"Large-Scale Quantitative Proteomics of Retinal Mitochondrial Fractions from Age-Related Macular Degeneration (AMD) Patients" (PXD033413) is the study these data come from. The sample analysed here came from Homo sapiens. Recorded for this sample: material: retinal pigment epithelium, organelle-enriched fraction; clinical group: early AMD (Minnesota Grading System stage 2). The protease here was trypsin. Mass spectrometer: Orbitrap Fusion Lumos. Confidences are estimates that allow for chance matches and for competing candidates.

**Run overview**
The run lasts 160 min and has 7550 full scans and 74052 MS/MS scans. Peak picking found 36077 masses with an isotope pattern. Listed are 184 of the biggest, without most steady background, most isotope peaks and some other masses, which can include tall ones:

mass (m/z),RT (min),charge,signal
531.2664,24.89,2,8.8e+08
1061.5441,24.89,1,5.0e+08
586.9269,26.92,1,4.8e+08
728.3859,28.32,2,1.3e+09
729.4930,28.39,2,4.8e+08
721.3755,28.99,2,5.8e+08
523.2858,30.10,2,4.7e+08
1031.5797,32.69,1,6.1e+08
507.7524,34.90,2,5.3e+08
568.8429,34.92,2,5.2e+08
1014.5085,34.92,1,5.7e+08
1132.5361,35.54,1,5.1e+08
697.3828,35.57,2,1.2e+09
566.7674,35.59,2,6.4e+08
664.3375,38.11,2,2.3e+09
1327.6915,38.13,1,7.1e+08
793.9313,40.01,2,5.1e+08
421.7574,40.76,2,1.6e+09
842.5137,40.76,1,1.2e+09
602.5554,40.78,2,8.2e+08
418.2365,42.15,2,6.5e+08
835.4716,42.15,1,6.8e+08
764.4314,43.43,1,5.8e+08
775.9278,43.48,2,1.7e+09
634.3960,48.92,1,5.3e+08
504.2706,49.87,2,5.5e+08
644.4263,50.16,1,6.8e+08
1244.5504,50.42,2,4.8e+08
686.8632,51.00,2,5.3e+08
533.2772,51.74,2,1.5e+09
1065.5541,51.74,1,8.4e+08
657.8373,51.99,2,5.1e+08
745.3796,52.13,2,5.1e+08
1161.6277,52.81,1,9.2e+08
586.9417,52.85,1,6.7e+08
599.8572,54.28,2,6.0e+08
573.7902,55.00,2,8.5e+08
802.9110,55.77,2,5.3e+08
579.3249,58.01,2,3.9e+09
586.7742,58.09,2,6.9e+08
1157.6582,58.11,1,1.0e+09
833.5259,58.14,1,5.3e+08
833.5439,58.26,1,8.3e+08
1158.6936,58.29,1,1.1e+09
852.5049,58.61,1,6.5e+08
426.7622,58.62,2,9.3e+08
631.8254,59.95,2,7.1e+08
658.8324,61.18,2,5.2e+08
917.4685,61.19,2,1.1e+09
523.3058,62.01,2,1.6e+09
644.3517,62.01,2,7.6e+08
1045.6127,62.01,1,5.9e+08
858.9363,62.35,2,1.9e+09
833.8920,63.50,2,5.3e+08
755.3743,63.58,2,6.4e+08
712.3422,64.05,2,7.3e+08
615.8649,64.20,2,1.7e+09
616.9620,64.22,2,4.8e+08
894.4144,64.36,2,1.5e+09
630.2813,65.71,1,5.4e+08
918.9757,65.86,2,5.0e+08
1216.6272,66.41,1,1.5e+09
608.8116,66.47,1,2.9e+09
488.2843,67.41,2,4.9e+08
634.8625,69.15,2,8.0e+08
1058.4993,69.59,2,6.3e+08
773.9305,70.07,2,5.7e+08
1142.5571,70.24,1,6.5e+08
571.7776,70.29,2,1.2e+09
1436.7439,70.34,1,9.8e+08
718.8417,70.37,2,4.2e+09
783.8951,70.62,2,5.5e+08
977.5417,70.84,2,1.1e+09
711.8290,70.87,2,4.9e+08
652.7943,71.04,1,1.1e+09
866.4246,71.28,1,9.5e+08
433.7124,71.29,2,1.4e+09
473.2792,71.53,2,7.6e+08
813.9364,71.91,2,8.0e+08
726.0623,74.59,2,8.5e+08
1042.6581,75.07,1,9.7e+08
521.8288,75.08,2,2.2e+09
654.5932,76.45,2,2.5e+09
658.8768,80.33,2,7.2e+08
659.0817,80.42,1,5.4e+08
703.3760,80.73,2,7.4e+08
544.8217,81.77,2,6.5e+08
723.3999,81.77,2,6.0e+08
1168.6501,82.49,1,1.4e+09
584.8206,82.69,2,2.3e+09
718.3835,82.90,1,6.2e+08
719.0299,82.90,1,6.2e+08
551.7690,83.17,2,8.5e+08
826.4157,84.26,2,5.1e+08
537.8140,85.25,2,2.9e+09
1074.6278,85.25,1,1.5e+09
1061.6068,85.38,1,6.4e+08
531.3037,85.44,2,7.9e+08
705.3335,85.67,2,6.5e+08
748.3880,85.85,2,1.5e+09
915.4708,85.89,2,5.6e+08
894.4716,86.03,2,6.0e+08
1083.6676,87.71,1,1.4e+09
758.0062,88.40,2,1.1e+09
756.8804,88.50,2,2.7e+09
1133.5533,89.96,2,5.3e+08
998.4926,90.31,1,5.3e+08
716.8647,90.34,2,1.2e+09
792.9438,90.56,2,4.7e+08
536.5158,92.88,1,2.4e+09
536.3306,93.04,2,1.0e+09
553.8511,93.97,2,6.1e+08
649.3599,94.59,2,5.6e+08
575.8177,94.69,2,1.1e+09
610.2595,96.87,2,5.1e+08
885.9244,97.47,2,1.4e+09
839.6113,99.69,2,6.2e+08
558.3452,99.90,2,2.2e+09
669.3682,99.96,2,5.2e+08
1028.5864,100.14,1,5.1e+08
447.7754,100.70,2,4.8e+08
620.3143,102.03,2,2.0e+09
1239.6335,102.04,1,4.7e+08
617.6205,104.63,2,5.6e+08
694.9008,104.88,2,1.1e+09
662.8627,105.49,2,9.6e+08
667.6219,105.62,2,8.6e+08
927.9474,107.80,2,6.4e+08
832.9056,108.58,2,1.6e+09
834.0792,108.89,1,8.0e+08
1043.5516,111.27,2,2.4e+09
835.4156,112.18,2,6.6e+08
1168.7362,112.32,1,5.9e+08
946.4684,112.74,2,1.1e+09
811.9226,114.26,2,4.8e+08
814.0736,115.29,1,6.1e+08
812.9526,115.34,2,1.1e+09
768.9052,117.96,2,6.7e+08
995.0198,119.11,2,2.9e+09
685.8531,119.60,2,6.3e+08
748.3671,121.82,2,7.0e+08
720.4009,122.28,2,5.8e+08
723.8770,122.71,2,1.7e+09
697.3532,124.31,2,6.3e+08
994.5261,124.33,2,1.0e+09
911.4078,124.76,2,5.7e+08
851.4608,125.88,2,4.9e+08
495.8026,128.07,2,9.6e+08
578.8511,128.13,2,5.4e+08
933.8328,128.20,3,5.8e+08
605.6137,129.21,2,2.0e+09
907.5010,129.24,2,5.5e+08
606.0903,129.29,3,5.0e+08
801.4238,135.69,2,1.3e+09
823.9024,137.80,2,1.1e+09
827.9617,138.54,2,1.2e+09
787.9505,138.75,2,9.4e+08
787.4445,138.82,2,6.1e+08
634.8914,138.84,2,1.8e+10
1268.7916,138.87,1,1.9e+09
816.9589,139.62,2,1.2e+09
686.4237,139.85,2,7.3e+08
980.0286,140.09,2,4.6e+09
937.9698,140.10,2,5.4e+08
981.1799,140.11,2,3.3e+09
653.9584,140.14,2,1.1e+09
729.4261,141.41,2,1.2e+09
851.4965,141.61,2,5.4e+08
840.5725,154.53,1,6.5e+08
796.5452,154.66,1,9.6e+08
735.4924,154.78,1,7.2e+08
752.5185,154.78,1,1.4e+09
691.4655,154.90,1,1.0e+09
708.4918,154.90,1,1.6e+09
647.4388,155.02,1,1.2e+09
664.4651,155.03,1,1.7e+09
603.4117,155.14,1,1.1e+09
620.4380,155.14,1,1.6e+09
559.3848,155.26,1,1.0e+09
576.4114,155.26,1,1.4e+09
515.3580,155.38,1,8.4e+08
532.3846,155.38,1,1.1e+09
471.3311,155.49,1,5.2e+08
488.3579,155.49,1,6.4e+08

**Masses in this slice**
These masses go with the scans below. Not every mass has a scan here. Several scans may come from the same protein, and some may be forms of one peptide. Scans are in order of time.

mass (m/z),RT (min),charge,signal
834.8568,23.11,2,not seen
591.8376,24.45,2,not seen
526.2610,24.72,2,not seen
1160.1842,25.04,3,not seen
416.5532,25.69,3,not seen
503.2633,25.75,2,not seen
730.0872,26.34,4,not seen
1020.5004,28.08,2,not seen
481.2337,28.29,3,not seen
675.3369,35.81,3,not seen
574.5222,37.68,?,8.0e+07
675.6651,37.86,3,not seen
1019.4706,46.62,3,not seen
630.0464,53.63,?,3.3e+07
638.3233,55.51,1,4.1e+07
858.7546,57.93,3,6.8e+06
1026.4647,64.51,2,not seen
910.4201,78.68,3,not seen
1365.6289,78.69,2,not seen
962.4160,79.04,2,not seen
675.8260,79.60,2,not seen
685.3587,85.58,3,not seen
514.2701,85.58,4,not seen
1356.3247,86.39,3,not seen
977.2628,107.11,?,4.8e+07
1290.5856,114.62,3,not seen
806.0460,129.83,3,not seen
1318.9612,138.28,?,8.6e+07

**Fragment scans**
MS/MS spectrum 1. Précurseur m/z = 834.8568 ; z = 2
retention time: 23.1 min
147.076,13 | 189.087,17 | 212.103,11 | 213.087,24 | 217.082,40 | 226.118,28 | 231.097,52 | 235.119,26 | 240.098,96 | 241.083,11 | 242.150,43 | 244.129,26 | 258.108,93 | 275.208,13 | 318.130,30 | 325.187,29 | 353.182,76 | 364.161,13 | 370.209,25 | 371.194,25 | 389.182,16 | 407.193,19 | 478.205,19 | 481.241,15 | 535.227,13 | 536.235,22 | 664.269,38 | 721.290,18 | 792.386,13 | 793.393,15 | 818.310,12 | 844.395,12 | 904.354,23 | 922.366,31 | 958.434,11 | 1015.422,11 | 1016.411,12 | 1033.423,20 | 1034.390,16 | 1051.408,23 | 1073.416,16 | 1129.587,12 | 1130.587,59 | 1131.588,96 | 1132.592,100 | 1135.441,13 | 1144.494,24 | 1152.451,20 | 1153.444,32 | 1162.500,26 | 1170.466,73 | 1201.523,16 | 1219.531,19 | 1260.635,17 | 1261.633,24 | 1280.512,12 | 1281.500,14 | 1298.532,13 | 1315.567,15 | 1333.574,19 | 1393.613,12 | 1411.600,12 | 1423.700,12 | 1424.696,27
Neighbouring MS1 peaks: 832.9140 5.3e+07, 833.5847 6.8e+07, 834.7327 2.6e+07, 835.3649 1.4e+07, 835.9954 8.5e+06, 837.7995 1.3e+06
Top candidate: EQLQPHENGEGNSET, high
Source protein: Integrin alpha-V (ITGAV, P06756)
Annotation: 189.087 is internal-SE-CO; 217.082 is internal-SE; 226.118 is internal-QP; 231.097 is y2-H2O; 235.119 is internal-PH; 240.098 is b2-H2O; 241.083 is b2-NH3; 242.150 is internal-QL; 258.108 is b2; 318.130 is y3-H2O; 353.182 is b3-H2O; 364.161 is internal-PHE; 370.209 is internal-QLQ; 371.194 is b3; 478.205 is internal-PHEN; 481.241 is b4-H2O; 535.227 is internal-PHENG; 664.269 is internal-PHENGE; 844.395 is b7-H2O; 958.434 is b8-H2O; 1073.416 is y10; 1144.494 is b10-H2O; 1152.451 is y11-H2O; 1153.444 is y11-NH3; 1162.500 is b10; 1170.466 is y11; 1201.523 is b11-H2O; 1219.531 is b11; 1280.512 is y12-H2O; 1281.500 is y12-NH3; 1298.532 is y12; 1315.567 is b12-H2O; 1333.574 is b12; 1393.613 is y13-H2O; 1411.600 is y13

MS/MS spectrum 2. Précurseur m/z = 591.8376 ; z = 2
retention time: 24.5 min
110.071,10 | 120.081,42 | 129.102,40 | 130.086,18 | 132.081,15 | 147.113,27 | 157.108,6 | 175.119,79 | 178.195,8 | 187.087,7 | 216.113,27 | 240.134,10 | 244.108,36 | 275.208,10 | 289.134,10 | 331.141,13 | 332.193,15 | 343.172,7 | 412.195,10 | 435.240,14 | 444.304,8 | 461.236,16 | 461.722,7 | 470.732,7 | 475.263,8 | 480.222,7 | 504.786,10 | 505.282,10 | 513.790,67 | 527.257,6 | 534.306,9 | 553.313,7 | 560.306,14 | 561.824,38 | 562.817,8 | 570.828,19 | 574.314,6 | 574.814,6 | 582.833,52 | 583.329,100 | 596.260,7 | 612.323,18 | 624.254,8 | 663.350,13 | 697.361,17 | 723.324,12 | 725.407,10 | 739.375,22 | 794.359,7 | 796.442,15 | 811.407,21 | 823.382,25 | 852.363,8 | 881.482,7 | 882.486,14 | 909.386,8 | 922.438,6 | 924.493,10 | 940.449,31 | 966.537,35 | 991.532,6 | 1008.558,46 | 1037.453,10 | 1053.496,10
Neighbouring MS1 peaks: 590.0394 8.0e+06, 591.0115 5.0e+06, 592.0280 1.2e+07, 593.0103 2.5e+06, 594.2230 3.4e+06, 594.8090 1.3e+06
Top candidate: RGEVPAELRR, fairly high
Source protein: NSFL1 cofactor p47 (NSFL1C, Q9UNZ2)
Annotation: 157.108 is y1-H2O; 175.119 is y1; 343.172 is b3; 444.304 is y3; 504.786 is b9 2+; 513.790 is y9 2+; 582.833 is parent-H2O 2+; 583.329 is parent-NH3 2+; 739.375 is b7; 991.532 is b9-NH3; 1008.558 is b9

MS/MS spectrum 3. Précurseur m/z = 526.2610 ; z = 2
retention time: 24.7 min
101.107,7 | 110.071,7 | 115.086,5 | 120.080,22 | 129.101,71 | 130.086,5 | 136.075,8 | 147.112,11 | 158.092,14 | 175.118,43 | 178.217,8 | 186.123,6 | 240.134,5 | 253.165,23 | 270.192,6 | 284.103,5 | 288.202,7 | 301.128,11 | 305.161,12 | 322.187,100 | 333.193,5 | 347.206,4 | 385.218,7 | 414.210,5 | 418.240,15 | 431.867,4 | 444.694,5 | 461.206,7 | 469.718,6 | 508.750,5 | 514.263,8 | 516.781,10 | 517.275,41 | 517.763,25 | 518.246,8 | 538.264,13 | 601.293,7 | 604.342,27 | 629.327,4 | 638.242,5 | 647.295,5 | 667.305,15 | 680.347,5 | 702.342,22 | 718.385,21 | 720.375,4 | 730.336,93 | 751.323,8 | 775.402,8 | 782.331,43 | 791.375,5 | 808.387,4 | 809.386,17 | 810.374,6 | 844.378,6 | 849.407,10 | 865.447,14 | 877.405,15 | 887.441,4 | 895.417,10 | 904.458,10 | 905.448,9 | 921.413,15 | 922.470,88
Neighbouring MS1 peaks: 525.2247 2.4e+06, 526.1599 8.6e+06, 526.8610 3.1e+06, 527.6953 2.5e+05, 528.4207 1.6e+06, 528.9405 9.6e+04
Top candidate: LRDESEFR, high
Source protein: Integrin alpha-V (ITGAV, P06756)
Annotation: 120.080 is immonium F; 158.092 is y1-NH3; 175.118 is y1; 253.165 is b2-NH3; 270.192 is b2; 305.161 is y2-NH3; 322.187 is y2; 385.218 is b3; 461.206 is y7-NH3 2+; 469.718 is y7 2+; 514.263 is b4; 538.264 is y4; 601.293 is b5; 667.305 is y5; 702.342 is a6; 730.336 is b6; 782.331 is y6; 849.407 is a7; 877.405 is b7; 921.413 is y7-NH3

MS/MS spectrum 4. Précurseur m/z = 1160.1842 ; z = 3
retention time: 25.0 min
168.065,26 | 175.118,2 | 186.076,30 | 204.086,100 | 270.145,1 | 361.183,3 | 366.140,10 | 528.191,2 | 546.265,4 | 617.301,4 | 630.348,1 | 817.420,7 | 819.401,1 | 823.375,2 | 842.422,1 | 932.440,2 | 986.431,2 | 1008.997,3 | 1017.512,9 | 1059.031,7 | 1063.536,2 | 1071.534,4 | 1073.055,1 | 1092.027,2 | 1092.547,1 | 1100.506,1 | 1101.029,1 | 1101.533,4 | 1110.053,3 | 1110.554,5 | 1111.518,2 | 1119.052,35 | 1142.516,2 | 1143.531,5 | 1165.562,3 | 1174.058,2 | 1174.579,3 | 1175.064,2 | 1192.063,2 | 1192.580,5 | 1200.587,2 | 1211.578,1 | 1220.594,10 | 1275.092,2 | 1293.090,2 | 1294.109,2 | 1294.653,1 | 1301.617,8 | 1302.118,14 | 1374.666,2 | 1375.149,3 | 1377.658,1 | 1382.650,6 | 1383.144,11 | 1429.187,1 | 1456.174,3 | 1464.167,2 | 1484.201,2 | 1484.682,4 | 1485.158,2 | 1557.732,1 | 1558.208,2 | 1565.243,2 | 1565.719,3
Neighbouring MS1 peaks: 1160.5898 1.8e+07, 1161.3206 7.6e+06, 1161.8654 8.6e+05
Top candidate: ISSLQTTEKN[Glycan:HexNAc4Hex3Fuc1]DTVAGQGER, fairly high
Source protein: Integrin alpha-V (ITGAV, P06756)
Annotation: 168.065 is ox HexNAc-2H2O; 175.118 is y1; 186.076 is ox HexNAc-H2O; 204.086 is ox HexNAc; 270.145 is b3-H2O; 361.183 is y3; 366.140 is ox HexHexNAc; 528.191 is ox Hex2HexNAc; 546.265 is y5; 617.301 is y6; 630.348 is b6; 817.420 is y8; 842.422 is b8-H2O; 932.440 is y9; 1017.512 is Y0 2+; 1119.052 is Y1 2+; 1174.579 is y11; 1192.063 is Y1+Fuc 2+; 1200.587 is b11-NH3; 1220.594 is Y2 2+; 1301.617 is b12-NH3; 1382.650 is Y4 2+; 1383.144 is Y4 2+ 13C

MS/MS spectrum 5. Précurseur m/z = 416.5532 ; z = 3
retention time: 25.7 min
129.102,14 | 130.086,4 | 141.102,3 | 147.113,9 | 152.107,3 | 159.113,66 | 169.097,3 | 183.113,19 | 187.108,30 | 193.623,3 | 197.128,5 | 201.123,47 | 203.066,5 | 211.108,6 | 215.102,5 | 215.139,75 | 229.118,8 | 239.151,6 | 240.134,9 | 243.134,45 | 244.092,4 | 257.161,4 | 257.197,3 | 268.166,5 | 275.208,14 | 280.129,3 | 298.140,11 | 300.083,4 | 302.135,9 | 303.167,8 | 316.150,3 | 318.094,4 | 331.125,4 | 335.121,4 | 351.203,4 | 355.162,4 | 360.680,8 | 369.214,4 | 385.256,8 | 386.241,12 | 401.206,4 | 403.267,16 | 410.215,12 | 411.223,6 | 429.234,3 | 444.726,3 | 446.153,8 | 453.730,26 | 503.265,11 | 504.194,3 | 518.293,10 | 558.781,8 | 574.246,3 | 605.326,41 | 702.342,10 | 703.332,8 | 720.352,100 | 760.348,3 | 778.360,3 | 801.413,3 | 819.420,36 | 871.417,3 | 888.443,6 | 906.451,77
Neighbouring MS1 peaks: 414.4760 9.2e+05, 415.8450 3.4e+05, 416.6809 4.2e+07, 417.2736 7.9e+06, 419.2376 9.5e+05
Top candidate: LEVSVDSDQKK, high
Source protein: Integrin alpha-V (ITGAV, P06756)
Annotation: 129.102 is y1-H2O; 130.086 is y1-NH3; 147.113 is y1; 159.113 is internal-VS-CO; 169.097 is internal-VS-H2O; 187.108 is internal-VS; 193.623 is y3-NH3 2+; 201.123 is internal-EV-CO; 203.066 is internal-DS; 211.108 is internal-EV-H2O; 215.102 is internal-VD; 215.139 is a2; 229.118 is internal-EV; 243.134 is b2; 244.092 is internal-DQ; 257.161 is internal-QK; 257.197 is y2-H2O; 275.208 is y2; 298.140 is internal-EVS-H2O; 300.083 is internal-DSD-H2O; 302.135 is internal-SVD; 303.167 is y5 2+; 316.150 is internal-EVS; 318.094 is internal-DSD; 331.125 is internal-SDQ; 360.680 is y6 2+; 385.256 is y3-H2O; 386.241 is y3-NH3; 401.206 is y7-H2O 2+; 403.267 is y3; 410.215 is y7 2+; 411.223 is b4-H2O; 429.234 is b4; 444.726 is y8-H2O 2+; 446.153 is internal-DSDQ; 453.730 is y8 2+; 503.265 is y9 2+; 518.293 is y4; 558.781 is y10-H2O 2+; 605.326 is y5; 702.342 is y6-H2O; 703.332 is y6-NH3; 720.352 is y6; 801.413 is y7-H2O; 819.420 is y7; 888.443 is y8-H2O; 906.451 is y8

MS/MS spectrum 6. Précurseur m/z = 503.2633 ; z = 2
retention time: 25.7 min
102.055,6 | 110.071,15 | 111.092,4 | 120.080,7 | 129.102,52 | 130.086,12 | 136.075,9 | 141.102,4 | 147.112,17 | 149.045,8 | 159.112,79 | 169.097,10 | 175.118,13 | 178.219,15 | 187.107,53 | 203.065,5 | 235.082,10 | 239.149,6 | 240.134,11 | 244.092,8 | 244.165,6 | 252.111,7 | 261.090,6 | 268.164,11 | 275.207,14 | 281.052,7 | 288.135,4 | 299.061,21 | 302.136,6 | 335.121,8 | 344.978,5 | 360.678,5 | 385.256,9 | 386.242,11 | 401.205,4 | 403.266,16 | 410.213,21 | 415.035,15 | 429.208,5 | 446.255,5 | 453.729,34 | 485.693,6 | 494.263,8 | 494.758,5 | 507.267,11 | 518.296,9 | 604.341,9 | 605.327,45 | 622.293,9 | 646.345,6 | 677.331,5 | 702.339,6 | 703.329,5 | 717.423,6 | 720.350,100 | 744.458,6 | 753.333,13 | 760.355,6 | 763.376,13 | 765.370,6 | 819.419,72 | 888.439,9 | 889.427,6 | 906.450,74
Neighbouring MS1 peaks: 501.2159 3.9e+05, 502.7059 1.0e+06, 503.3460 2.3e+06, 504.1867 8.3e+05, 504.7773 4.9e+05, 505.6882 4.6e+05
Against scan 5, the neutral mass is about 242.13 Da lighter. The peaks in common include scan 5's y4, y5, y6, y6 2+, y7, y7 2+, y8 and y8 2+. Shifted by that mass: scan 5's b4 to 187.107 (b2 here).
Top candidate: VSVDSDQKK, high
Source protein: Integrin alpha-V (ITGAV, P06756)
Annotation: 129.102 is y1-H2O; 130.086 is y1-NH3; 147.112 is y1; 159.112 is a2; 169.097 is b2-H2O; 187.107 is b2; 203.065 is internal-DS; 244.092 is internal-DQ; 268.164 is b3-H2O; 275.207 is y2; 302.136 is internal-SVD; 360.678 is y6 2+; 385.256 is y3-H2O; 386.242 is y3-NH3; 401.205 is b4; 403.266 is y3; 410.213 is y7 2+; 453.729 is y8 2+; 494.263 is parent-H2O 2+; 518.296 is y4; 605.327 is y5; 702.339 is y6-H2O; 703.329 is y6-NH3; 720.350 is y6; 819.419 is y7; 888.439 is y8-H2O; 889.427 is y8-NH3; 906.450 is y8

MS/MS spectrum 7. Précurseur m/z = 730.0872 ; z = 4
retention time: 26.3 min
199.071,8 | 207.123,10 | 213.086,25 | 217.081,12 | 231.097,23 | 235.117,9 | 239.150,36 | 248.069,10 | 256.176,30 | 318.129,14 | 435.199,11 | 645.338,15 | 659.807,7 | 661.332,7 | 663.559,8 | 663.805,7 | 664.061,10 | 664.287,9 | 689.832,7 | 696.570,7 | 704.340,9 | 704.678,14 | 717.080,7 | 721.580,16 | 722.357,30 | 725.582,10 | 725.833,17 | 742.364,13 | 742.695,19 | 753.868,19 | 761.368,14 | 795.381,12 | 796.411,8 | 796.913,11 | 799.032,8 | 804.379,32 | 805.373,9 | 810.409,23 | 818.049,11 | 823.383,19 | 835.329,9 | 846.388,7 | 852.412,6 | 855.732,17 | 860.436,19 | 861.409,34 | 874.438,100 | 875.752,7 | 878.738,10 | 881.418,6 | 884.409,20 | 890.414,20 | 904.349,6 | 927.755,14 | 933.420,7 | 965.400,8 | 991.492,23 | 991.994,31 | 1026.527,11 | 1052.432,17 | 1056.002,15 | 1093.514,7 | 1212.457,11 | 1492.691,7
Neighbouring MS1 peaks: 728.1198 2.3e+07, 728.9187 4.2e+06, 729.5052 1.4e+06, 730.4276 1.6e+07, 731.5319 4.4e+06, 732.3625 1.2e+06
Top candidate: VRPPQEEQEREQLQPHENGEGNSET, high
Source protein: Integrin alpha-V (ITGAV, P06756)
Annotation: 199.071 is internal-SE-H2O; 207.123 is internal-PH-CO; 217.081 is internal-SE; 231.097 is y2-H2O; 235.117 is internal-PH; 239.150 is b2-NH3; 256.176 is b2; 318.129 is y3-H2O; 661.332 is b16 3+; 689.832 is b11 2+; 704.340 is b17 3+; 704.678 is b17 3+ 13C; 725.582 is parent-H2O 4+; 725.833 is parent-NH3 4+; 742.364 is b18 3+; 742.695 is b18 3+ 13C; 753.868 is b12 2+; 761.368 is b19 3+; 804.379 is b20 3+; 810.409 is b13 2+; 823.383 is b21 3+; 861.409 is b22 3+; 874.438 is b14 2+; 890.414 is b23 3+; 933.420 is b24 3+; 991.492 is b16 2+; 991.994 is b16 2+ 13C; 1056.002 is b17 2+; 1093.514 is b9

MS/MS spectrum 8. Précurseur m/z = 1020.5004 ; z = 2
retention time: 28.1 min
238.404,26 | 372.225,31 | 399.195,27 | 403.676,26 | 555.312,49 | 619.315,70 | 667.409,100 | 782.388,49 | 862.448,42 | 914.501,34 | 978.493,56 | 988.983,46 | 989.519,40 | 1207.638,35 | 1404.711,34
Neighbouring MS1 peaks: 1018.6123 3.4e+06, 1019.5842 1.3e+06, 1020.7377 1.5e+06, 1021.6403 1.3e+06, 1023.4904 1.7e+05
Top candidate: VSGTTSNGETKPVYPVM[Oxidation]EK, low
Source protein: Sodium- and chloride-dependent GABA transporter 2 (SLC6A13, Q9NSD5), if the peptide is right
Annotation: 555.312 is y5-CH4SO; 619.315 is y5; 782.388 is y6; 914.501 is y8-CH4SO; 978.493 is y8; 1207.638 is y10

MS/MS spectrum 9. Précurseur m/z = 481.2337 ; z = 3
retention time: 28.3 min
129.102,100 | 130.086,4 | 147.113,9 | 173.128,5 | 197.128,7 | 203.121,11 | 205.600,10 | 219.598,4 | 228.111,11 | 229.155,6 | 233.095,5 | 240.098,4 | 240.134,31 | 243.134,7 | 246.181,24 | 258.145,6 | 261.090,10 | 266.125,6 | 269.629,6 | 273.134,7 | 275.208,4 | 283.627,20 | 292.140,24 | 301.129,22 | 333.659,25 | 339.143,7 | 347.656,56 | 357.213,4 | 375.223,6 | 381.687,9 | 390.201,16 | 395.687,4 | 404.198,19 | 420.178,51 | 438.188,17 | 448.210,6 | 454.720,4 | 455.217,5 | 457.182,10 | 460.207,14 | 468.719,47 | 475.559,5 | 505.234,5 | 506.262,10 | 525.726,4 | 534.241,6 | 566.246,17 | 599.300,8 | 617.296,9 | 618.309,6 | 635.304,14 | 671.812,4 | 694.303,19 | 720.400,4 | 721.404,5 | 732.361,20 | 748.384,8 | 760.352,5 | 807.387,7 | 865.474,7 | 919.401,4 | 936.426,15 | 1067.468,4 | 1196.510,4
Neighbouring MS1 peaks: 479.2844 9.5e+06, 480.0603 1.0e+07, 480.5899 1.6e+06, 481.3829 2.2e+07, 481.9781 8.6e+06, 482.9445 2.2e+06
Top candidate: HYHQQIEMEKV, high
Source protein: Sushi domain-containing protein 5 (SUSD5, O60279)
Annotation: 219.598 is b3 2+; 229.155 is y2-NH3; 233.095 is internal-EM-CO; 240.134 is internal-EK-H2O; 243.134 is internal-IE; 246.181 is y2; 258.145 is internal-EK; 261.090 is internal-EM; 266.125 is internal-HQ; 273.134 is a2; 283.627 is b4 2+; 301.129 is b2; 339.143 is b5-NH3 2+; 347.656 is b5 2+; 357.213 is y3-H2O; 375.223 is y3; 395.687 is b6-NH3 2+; 404.198 is b6 2+; 420.178 is b3-H2O; 438.188 is b3; 460.207 is b7-NH3 2+; 468.719 is b7 2+; 475.559 is parent-NH3 3+; 506.262 is y4; 525.726 is b8-NH3 2+; 534.241 is b8 2+; 566.246 is b4; 617.296 is y5-H2O; 635.304 is y5; 694.303 is b5; 748.384 is y6; 807.387 is b6; 919.401 is b7-NH3; 936.426 is b7; 1067.468 is b8; 1196.510 is b9

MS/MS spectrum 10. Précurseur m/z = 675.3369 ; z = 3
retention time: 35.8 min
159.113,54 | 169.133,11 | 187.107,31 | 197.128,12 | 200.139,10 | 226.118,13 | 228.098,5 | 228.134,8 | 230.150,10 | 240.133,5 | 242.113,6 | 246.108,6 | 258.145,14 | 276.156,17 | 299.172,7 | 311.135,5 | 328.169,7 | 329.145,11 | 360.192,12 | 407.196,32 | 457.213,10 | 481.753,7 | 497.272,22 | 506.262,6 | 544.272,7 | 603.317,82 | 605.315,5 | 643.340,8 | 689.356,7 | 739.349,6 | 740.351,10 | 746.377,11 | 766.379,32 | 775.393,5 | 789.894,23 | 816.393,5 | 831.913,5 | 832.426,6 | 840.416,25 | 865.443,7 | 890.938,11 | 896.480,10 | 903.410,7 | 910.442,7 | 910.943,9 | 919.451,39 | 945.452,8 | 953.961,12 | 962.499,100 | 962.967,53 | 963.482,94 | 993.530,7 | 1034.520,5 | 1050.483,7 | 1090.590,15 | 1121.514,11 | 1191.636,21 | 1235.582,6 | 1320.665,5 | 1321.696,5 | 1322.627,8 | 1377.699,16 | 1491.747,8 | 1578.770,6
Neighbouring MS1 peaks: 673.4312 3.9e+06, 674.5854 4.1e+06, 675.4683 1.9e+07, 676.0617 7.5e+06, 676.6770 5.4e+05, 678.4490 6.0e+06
Top candidate: VSGTTSNGETKPVYPVMEK, high
Source protein: Sodium- and chloride-dependent GABA transporter 2 (SLC6A13, Q9NSD5)
Annotation: 159.113 is a2; 169.133 is internal-PV-CO; 187.107 is b2; 197.128 is internal-PV; 226.118 is b3-H2O; 228.098 is internal-SGT-H2O; 230.150 is internal-TK; 246.108 is internal-SGT; 258.145 is y2-H2O; 276.156 is y2; 328.169 is internal-PVM; 360.192 is internal-PVY; 407.196 is y3; 457.213 is internal-PVME; 481.753 is y8 2+; 506.262 is y4; 603.317 is y5; 689.356 is y12 2+; 746.377 is y13 2+; 766.379 is y6; 789.894 is y14 2+; 840.416 is y15 2+; 865.443 is y7; 890.938 is y16 2+; 910.442 is y17-H2O 2+; 910.943 is y17-NH3 2+; 919.451 is y17 2+; 953.961 is y18-H2O 2+; 962.499 is y8; 962.967 is y18 2+; 1090.590 is y9; 1191.636 is y10; 1377.699 is y12; 1491.747 is y13; 1578.770 is y14

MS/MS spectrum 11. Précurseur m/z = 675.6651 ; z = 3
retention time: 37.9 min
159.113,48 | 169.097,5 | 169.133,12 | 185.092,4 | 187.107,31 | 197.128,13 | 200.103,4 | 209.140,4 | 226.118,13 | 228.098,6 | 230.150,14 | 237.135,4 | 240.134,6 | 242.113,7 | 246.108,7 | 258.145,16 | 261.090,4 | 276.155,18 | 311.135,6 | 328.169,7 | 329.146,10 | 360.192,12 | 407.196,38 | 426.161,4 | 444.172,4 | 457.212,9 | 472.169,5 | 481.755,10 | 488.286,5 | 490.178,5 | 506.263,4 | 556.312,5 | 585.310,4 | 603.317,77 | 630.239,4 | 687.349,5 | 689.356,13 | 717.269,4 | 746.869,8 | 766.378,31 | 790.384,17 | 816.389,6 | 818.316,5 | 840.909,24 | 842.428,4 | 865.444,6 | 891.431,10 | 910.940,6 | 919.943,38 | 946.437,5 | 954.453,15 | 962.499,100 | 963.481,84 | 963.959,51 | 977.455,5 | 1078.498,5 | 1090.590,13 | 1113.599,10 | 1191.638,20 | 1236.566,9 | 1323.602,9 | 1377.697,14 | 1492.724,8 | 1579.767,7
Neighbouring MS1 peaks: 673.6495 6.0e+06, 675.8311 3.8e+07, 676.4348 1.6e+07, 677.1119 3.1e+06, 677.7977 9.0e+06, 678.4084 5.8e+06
Relative to scan 10, this peptide measures about 0.98 Da heavier. Recurring here: scan 10's y6, y7, y8, y8 2+, y9, y10, y12 and y12 2+. Shifted by that mass, divided by the ion's charge: that scan's y13 to 1492.724, y13 2+ to 746.869, y14 to 1579.767, y14 2+ to 790.384, y15 2+ to 840.909.
Top candidate: VSGTTSN[Deamidated]GETKPVYPVMEK, high
Source protein: Sodium- and chloride-dependent GABA transporter 2 (SLC6A13, Q9NSD5)
Annotation: 159.113 is a2; 169.097 is b2-H2O; 169.133 is internal-PV-CO; 187.107 is b2; 197.128 is internal-PV; 226.118 is b3-H2O; 228.098 is internal-SGT-H2O; 230.150 is internal-TK; 246.108 is internal-SGT; 258.145 is y2-H2O; 261.090 is internal-ME; 276.155 is y2; 328.169 is internal-PVM; 360.192 is internal-PVY; 407.196 is y3; 457.212 is internal-PVME; 481.755 is y8 2+; 488.286 is internal-KPVY; 506.263 is y4; 556.312 is internal-PVYPV; 585.310 is y5-H2O; 603.317 is y5; 687.349 is internal-PVYPVM; 689.356 is y12 2+; 746.869 is y13 2+; 766.378 is y6; 790.384 is y14 2+; 840.909 is y15 2+; 865.444 is y7; 891.431 is y16 2+; 910.940 is y17-H2O 2+; 919.943 is y17 2+; 954.453 is y18-H2O 2+; 962.499 is y8; 1090.590 is y9; 1191.638 is y10; 1377.697 is y12; 1492.724 is y13; 1579.767 is y14

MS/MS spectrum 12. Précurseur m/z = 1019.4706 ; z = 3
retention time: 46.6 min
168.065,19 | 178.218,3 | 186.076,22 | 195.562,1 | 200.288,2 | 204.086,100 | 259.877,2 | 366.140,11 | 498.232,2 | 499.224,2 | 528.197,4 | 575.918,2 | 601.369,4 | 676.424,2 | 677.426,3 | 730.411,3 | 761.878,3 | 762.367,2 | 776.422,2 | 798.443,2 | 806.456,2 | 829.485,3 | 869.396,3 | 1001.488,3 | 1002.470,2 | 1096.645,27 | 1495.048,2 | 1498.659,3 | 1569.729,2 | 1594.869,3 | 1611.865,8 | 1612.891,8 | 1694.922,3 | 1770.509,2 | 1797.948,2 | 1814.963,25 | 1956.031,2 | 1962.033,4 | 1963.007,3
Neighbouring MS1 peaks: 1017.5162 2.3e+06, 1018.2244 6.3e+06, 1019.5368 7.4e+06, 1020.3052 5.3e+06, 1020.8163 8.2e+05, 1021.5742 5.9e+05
Top candidate: ANTTQPGIVEGGQVLK, glycosylated (about 1445 Da of glycan, composition uncertain), fairly high
Source protein: Integrin alpha-V (ITGAV, P06756)
Annotation: 168.065 is ox HexNAc-2H2O; 186.076 is ox HexNAc-H2O; 204.086 is ox HexNAc; 366.140 is ox HexHexNAc; 498.232 is b5-H2O; 499.224 is b5-NH3; 528.197 is ox Hex2HexNAc; 601.369 is y6; 730.411 is y7; 829.485 is y8; 1096.645 is y11; 1611.865 is Y0; 1814.963 is Y1

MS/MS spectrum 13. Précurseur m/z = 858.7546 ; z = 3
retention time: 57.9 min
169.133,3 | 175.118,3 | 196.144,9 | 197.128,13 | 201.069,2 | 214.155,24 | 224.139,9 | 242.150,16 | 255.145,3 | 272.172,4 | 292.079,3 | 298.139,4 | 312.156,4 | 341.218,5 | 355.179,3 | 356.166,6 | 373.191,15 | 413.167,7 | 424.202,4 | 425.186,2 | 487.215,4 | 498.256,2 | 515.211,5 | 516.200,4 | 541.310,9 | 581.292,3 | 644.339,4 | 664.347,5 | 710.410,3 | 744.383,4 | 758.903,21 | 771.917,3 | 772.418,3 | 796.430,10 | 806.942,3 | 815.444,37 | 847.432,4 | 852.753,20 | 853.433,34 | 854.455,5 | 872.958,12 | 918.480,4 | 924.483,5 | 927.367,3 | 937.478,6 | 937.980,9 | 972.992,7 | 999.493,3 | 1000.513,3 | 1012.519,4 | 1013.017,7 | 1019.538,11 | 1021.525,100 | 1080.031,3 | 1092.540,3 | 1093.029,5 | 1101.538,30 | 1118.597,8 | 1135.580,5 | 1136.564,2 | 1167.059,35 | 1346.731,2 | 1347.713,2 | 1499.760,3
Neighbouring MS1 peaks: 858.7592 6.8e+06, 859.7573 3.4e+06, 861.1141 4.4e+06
Top candidate: QLMC[Carbamidomethyl]PAEDLPQRNPAGPSAPATPR, fairly high
Source protein: Sodium- and chloride-dependent GABA transporter 2 (SLC6A13, Q9NSD5)
Annotation: 175.118 is y1; 214.155 is a2; 224.139 is b2-H2O; 242.150 is b2; 255.145 is y2-NH3; 272.172 is y2; 292.079 is internal-MC[Carbamidomethyl]; 298.139 is internal-PAE; 355.179 is b3-H2O; 356.166 is b3-NH3; 373.191 is b3; 413.167 is internal-PAED; 515.211 is b4-H2O; 516.200 is b4-NH3; 541.310 is y5; 758.903 is y15 2+; 796.430 is y8; 815.444 is y16 2+; 852.753 is parent-H2O 3+; 872.958 is y17 2+; 924.483 is y10; 927.367 is b8-H2O; 937.478 is y18 2+; 937.980 is y18 2+ 13C; 972.992 is y19 2+; 1012.519 is y20-H2O 2+; 1013.017 is y20-NH3 2+; 1135.580 is y12; 1167.059 is y22 2+; 1499.760 is y15-NH3

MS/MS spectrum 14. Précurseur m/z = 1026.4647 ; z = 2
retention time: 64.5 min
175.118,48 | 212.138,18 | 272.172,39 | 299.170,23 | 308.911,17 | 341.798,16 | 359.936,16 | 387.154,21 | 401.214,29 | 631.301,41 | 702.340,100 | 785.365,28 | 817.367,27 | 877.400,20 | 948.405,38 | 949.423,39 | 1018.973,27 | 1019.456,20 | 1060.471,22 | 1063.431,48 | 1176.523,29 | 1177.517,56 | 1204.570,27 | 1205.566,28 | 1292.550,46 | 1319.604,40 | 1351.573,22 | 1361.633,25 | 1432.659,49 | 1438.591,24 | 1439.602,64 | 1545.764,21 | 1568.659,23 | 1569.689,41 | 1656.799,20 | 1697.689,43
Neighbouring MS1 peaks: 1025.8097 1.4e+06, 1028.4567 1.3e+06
Top candidate: KVQEEFDIDMDAPETER, high
Source protein: Calmodulin regulator protein PCP4 (PCP4, P48539)
Annotation: 175.118 is y1; 631.301 is y5; 702.340 is y6; 817.367 is y7; 948.405 is y8; 1063.431 is y9; 1176.523 is y10

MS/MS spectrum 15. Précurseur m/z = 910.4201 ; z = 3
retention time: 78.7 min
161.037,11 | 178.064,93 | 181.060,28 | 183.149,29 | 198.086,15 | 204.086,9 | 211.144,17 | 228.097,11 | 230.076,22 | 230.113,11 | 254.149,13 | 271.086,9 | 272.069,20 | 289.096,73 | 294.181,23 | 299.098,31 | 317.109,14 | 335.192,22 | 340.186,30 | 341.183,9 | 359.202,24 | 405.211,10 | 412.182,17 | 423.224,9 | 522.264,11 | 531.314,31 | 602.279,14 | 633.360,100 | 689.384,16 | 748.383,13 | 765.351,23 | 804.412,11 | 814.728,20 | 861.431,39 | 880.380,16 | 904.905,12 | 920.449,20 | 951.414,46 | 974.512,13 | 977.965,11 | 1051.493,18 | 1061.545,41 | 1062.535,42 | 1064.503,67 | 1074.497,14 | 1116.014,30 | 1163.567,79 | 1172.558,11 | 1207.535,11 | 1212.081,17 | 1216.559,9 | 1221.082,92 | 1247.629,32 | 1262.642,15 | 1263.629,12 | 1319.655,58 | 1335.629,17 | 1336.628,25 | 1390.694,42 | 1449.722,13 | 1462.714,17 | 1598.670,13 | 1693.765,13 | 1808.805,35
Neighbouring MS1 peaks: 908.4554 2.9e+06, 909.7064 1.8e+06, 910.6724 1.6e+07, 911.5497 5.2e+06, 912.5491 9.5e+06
Top candidate: C[Carbamidomethyl]QPIEFDATGNRDYAKDDPLEFK, high
Source protein: Integrin alpha-V (ITGAV, P06756)
Annotation: 230.113 is internal-ATG; 271.086 is b2-H2O; 272.069 is b2-NH3; 289.096 is b2; 294.181 is y2; 340.186 is internal-PIE; 405.211 is y3-H2O; 423.224 is y3; 602.279 is internal-PIEFD; 633.360 is y5; 748.383 is y6; 920.449 is y16 2+; 977.965 is y17 2+; 1051.493 is y18 2+; 1116.014 is y19 2+; 1172.558 is y20 2+; 1212.081 is y21-H2O 2+; 1221.082 is y21 2+

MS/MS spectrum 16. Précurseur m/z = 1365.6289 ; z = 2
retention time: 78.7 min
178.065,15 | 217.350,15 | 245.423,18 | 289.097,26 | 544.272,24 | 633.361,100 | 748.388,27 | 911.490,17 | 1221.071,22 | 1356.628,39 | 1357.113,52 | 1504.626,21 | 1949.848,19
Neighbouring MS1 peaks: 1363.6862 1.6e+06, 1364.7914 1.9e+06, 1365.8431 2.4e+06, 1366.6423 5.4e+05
Top candidate: C[Carbamidomethyl]QPIEFDATGNRDYAKDDPLEFK via the M+1 peak, low
Source protein: Integrin alpha-V (ITGAV, P06756), if the peptide is right
Annotation: 289.097 is b2; 633.361 is y5; 748.388 is y6; 1356.628 is parent-NH3 2+

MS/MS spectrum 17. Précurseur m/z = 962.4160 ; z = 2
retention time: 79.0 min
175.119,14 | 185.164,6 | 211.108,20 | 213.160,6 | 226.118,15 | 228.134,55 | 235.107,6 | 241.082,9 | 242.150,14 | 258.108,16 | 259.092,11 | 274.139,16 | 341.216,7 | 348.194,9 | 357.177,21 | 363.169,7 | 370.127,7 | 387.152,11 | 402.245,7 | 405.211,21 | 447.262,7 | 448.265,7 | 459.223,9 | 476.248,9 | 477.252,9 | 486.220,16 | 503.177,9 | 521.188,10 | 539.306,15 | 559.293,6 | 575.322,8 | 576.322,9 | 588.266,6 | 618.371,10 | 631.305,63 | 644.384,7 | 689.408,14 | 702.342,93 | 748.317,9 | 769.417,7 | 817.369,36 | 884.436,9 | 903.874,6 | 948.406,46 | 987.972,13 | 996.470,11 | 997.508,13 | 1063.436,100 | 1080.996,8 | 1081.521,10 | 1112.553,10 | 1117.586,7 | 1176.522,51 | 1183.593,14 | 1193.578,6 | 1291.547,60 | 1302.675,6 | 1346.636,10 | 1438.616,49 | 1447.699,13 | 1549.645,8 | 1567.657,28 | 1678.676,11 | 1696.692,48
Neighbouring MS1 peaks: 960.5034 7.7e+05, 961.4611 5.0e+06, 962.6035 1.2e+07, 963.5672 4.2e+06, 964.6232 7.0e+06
Compared with scan 14, this peptide measures about 128.10 Da lighter. The peaks in common include scan 14's y1, y5, y6, y7, y8, y9 and y10.
Top candidate: VQEEFDIDMDAPETER, high
Source protein: Calmodulin regulator protein PCP4 (PCP4, P48539)
Annotation: 175.119 is y1; 211.108 is b2-NH3; 228.134 is b2; 241.082 is internal-EE-H2O; 258.108 is internal-QE; 259.092 is internal-EE; 357.177 is b3; 387.152 is internal-QEE; 405.211 is y3; 486.220 is b4; 521.188 is internal-EEFD; 631.305 is y5; 702.342 is y6; 748.317 is b6; 817.369 is y7; 903.874 is y15-H2O 2+; 948.406 is y8; 1063.436 is y9; 1176.522 is y10; 1291.547 is y11; 1438.616 is y12; 1549.645 is y13-H2O; 1567.657 is y13; 1678.676 is y14-H2O; 1696.692 is y14

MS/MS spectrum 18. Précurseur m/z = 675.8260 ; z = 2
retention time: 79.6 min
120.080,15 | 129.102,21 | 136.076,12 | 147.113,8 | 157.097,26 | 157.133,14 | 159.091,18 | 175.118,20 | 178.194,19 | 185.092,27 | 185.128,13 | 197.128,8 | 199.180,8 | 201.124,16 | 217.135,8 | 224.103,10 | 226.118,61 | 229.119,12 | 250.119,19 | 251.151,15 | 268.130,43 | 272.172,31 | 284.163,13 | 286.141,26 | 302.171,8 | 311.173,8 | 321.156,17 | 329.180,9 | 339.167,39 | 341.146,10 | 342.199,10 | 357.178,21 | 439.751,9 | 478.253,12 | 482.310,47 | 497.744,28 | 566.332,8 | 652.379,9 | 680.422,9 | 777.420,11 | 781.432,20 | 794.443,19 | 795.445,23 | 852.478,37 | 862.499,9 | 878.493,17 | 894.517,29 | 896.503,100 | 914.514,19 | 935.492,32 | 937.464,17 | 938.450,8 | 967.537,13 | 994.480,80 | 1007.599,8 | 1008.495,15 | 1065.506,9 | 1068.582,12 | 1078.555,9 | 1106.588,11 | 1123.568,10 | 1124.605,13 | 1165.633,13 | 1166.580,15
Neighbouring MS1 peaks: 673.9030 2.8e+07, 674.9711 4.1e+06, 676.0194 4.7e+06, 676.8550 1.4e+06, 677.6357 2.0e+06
Top candidate: SPTAPFTS[Phospho]PLPR, fairly high; or SPTAPFT[Phospho]SPLPR, very low
The doubt is over which residue is modified.
Source protein: Peroxisomal membrane protein 11C (PEX11G, Q96HA9)
Annotation (top candidate): 120.080 is immonium F; 157.097 is a2; 175.118 is y1; 185.092 is b2; 268.130 is b3-H2O; 272.172 is y2; 286.141 is b3; 339.167 is b4-H2O; 357.178 is b4; 482.310 is y4; 497.744 is y8 2+; 652.379 is y6-H3PO4; 896.503 is y8-H3PO4; 967.537 is y9-H3PO4; 994.480 is y8; 1065.506 is y9; 1068.582 is y10-H3PO4; 1078.555 is b11-H3PO4; 1165.633 is y11-H3PO4

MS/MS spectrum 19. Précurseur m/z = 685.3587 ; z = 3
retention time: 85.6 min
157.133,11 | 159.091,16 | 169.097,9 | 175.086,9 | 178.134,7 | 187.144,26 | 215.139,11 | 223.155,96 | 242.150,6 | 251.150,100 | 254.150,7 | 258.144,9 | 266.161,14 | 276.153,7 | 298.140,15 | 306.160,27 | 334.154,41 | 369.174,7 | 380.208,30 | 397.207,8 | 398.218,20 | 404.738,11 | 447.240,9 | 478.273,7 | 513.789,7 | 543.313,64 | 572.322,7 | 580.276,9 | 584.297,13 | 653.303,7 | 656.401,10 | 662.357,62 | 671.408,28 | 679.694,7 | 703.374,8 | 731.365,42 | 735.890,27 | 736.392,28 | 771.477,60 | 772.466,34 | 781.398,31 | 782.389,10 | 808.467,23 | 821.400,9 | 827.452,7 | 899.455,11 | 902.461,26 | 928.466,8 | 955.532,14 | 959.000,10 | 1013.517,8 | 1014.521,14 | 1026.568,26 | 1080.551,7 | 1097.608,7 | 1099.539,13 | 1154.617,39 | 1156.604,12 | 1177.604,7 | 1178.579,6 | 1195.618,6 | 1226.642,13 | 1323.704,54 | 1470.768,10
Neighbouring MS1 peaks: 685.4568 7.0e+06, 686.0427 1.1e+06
Top candidate: HLFWFPAEAFHKPGLEK, high
Source protein: Sushi domain-containing protein 5 (SUSD5, O60279)
Annotation: 159.091 is immonium W; 169.097 is internal-PA; 223.155 is a2; 251.150 is b2; 258.144 is y2-H2O; 266.161 is internal-HK; 276.153 is y2; 298.140 is internal-PAE; 306.160 is internal-FW-CO; 334.154 is internal-FW; 369.174 is internal-PAEA; 380.208 is b3-H2O; 397.207 is internal-PGLE; 398.218 is b3; 404.738 is y7 2+; 447.240 is internal-LFW; 478.273 is y8 2+; 513.789 is y9 2+; 543.313 is y5; 584.297 is b4; 653.303 is internal-PAEAFH; 662.357 is y12 2+; 671.408 is y6; 703.374 is a5; 731.365 is b5; 735.890 is y13 2+; 736.392 is y13 2+ 13C; 808.467 is y7; 899.455 is b7; 902.461 is y15 2+; 955.532 is y8; 959.000 is y16 2+; 1026.568 is y9; 1099.539 is b9; 1226.642 is y11; 1323.704 is y12; 1470.768 is y13

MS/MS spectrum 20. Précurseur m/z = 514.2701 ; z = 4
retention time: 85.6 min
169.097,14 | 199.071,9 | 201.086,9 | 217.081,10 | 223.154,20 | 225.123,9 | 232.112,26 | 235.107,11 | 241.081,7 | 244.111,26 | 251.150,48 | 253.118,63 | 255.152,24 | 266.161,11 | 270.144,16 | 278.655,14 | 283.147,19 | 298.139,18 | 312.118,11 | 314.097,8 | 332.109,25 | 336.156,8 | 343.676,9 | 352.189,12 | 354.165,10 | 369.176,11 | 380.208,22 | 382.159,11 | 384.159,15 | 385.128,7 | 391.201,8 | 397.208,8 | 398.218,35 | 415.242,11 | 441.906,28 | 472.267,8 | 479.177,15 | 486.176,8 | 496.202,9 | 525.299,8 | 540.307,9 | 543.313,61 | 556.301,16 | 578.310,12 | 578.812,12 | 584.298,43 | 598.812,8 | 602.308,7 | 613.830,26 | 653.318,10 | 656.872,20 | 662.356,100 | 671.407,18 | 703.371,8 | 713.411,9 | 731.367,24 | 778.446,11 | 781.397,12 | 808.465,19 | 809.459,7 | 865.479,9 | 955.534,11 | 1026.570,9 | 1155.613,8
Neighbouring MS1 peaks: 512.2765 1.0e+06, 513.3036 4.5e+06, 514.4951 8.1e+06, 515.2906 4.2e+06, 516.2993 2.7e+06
The same neutral mass as scan 19, in a different charge state and at about the same time. Recurring here: that scan's b4, b5, y5, y6, y7, y8, y9 and y12 2+.
Top candidate: HLFWFPAEAFHKPGLEK, high
Source protein: Sushi domain-containing protein 5 (SUSD5, O60279)
Annotation: 169.097 is internal-PA; 201.086 is internal-AE; 223.154 is a2; 251.150 is b2; 266.161 is internal-HK; 298.139 is internal-PAE; 369.176 is internal-PAEA; 380.208 is b3-H2O; 397.208 is internal-PGLE; 398.218 is b3; 441.906 is y12 3+; 525.299 is y5-H2O; 543.313 is y5; 556.301 is a4; 578.310 is y10 2+; 578.812 is y10 2+ 13C; 584.298 is b4; 613.830 is y11 2+; 662.356 is y12 2+; 671.407 is y6; 703.371 is a5; 731.367 is b5; 808.465 is y7; 955.534 is y8; 1026.570 is y9; 1155.613 is y10

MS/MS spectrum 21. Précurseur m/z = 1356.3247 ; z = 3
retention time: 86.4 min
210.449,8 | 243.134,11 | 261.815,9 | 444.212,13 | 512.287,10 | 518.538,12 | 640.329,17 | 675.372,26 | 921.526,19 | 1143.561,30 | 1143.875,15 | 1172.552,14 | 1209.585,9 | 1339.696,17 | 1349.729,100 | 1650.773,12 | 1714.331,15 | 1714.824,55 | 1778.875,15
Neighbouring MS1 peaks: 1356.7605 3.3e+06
Top candidate: IESNPVPGGTYSALC[Carbamidomethyl]IKDEEKPC[Carbamidomethyl]GDPPSFPHTILQGR, low
Source protein: Sushi domain-containing protein 5 (SUSD5, O60279), if the peptide is right
Annotation: 243.134 is b2; 444.212 is b4; 640.329 is b6; 675.372 is y12 2+; 921.526 is y8; 1349.729 is y12; 1714.331 is y31 2+; 1714.824 is y31 2+ 13C; 1778.875 is y16

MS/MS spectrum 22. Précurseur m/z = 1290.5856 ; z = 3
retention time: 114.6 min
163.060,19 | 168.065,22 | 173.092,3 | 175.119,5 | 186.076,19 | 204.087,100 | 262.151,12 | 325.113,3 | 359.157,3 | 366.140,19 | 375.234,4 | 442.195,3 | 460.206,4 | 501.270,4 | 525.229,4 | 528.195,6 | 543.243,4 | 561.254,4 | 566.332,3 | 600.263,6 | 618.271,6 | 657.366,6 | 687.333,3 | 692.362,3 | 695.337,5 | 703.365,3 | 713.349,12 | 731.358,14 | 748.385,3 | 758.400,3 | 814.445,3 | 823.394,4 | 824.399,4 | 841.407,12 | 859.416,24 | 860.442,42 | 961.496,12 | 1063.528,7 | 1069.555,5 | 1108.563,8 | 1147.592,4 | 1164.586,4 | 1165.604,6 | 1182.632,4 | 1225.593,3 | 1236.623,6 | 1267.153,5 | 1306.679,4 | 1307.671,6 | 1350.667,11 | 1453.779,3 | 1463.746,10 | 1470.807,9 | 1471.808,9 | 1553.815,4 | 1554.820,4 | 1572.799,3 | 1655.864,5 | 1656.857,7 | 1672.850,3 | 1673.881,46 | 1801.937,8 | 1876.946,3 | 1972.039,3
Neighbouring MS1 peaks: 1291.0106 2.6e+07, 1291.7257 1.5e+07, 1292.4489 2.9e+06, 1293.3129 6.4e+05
Top candidate: unassigned

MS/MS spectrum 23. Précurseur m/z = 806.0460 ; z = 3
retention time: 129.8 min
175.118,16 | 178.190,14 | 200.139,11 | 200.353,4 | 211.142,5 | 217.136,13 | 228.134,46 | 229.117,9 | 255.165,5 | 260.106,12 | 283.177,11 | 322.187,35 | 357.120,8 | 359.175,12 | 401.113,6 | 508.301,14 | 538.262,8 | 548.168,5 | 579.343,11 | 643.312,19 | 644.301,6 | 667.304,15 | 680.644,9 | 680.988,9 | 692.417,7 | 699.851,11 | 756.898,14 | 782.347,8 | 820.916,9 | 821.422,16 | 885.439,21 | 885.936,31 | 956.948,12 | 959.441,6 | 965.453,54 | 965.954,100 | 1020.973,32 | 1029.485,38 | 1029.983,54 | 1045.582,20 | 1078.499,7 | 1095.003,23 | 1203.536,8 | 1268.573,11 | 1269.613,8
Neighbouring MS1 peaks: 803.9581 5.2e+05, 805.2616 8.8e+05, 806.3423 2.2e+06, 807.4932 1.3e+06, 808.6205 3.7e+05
Against scan 3, this peptide measures about 1364.61 Da heavier. Shared peaks include scan 3's y1, y2, y4 and y5.
Top candidate: GGLMQC[Carbamidomethyl]EELIAYLRDESEFR, high
Source protein: Integrin alpha-V (ITGAV, P06756)
Annotation: 175.118 is y1; 200.139 is a3; 228.134 is b3; 260.106 is internal-MQ; 322.187 is y2; 359.175 is b4; 538.262 is y4; 643.312 is y10 2+; 667.304 is y5; 699.851 is y11 2+; 820.916 is y13 2+; 821.422 is y13 2+ 13C; 885.439 is y14 2+; 885.936 is y14 2+ 13C; 956.948 is y15-NH3 2+; 965.453 is y15 2+; 965.954 is y15 2+ 13C; 1020.973 is y16-NH3 2+; 1029.485 is y16 2+; 1029.983 is y16 2+ 13C; 1095.003 is y17 2+

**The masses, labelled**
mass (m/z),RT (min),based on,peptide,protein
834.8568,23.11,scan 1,EQLQPHENGEGNSET,ITGAV
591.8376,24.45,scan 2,RGEVPAELRR,NSFL1C
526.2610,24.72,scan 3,LRDESEFR,ITGAV
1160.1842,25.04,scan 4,ISSLQTTEKN[Glycan:HexNAc4Hex3Fuc1]DTVAGQGER,ITGAV
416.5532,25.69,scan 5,LEVSVDSDQKK,ITGAV
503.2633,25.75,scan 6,VSVDSDQKK,ITGAV
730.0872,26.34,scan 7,VRPPQEEQEREQLQPHENGEGNSET,ITGAV
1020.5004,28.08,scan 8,VSGTTSNGETKPVYPVM[Oxidation]EK (uncertain),"SLC6A13, if the peptide is right"
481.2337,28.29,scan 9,HYHQQIEMEKV,SUSD5
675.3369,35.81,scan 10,VSGTTSNGETKPVYPVMEK,SLC6A13
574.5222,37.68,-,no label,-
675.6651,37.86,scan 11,VSGTTSN[Deamidated]GETKPVYPVMEK,SLC6A13
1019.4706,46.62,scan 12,"ANTTQPGIVEGGQVLK, glycosylated (about 1445 Da of glycan, composition uncertain)",ITGAV
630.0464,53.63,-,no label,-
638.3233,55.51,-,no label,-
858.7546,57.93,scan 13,QLMC[Carbamidomethyl]PAEDLPQRNPAGPSAPATPR,SLC6A13
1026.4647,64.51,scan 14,KVQEEFDIDMDAPETER,PCP4
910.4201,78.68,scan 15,C[Carbamidomethyl]QPIEFDATGNRDYAKDDPLEFK,ITGAV
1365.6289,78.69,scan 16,C[Carbamidomethyl]QPIEFDATGNRDYAKDDPLEFK via the M+1 peak (uncertain),"ITGAV, if the peptide is right"
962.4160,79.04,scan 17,VQEEFDIDMDAPETER,PCP4
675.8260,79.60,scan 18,SPTAPFTS[Phospho]PLPR (site uncertain),PEX11G
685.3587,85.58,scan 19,HLFWFPAEAFHKPGLEK,SUSD5
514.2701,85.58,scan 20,HLFWFPAEAFHKPGLEK,SUSD5
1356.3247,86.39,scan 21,IESNPVPGGTYSALC[Carbamidomethyl]IKDEEKPC[Carbamidomethyl]GDPPSFPHTILQGR (uncertain),"SUSD5, if the peptide is right"
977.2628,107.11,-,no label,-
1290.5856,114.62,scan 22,no label,-
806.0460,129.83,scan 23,GGLMQC[Carbamidomethyl]EELIAYLRDESEFR,ITGAV
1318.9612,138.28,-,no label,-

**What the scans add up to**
- Scans 1, 3, 4, 5, 6, 7, 12, 15 and 23: 9 peptides of Integrin alpha-V (ITGAV, P06756). These scans cover residues 73-88, 97-119, 560-579, 636-646, 865-883 and 1024-1048 of its 1048 residues. Scan 16 may belong here too.
- Scans 9, 19 and 20: 2 peptides of Sushi domain-containing protein 5 (SUSD5, O60279). These scans cover residues 292-308 and 619-629 of its 629 residues. Scan 21 may belong here too.
- Scans 10, 11 and 13: 2 peptides of Sodium- and chloride-dependent GABA transporter 2 (SLC6A13, Q9NSD5). These scans cover residues 5-23 and 566-589 of its 602 residues. Scan 8 may belong here too.
- Scans 14 and 17: 2 peptides of Calmodulin regulator protein PCP4 (PCP4, P48539). These scans cover residues 25-41 of its 62 residues.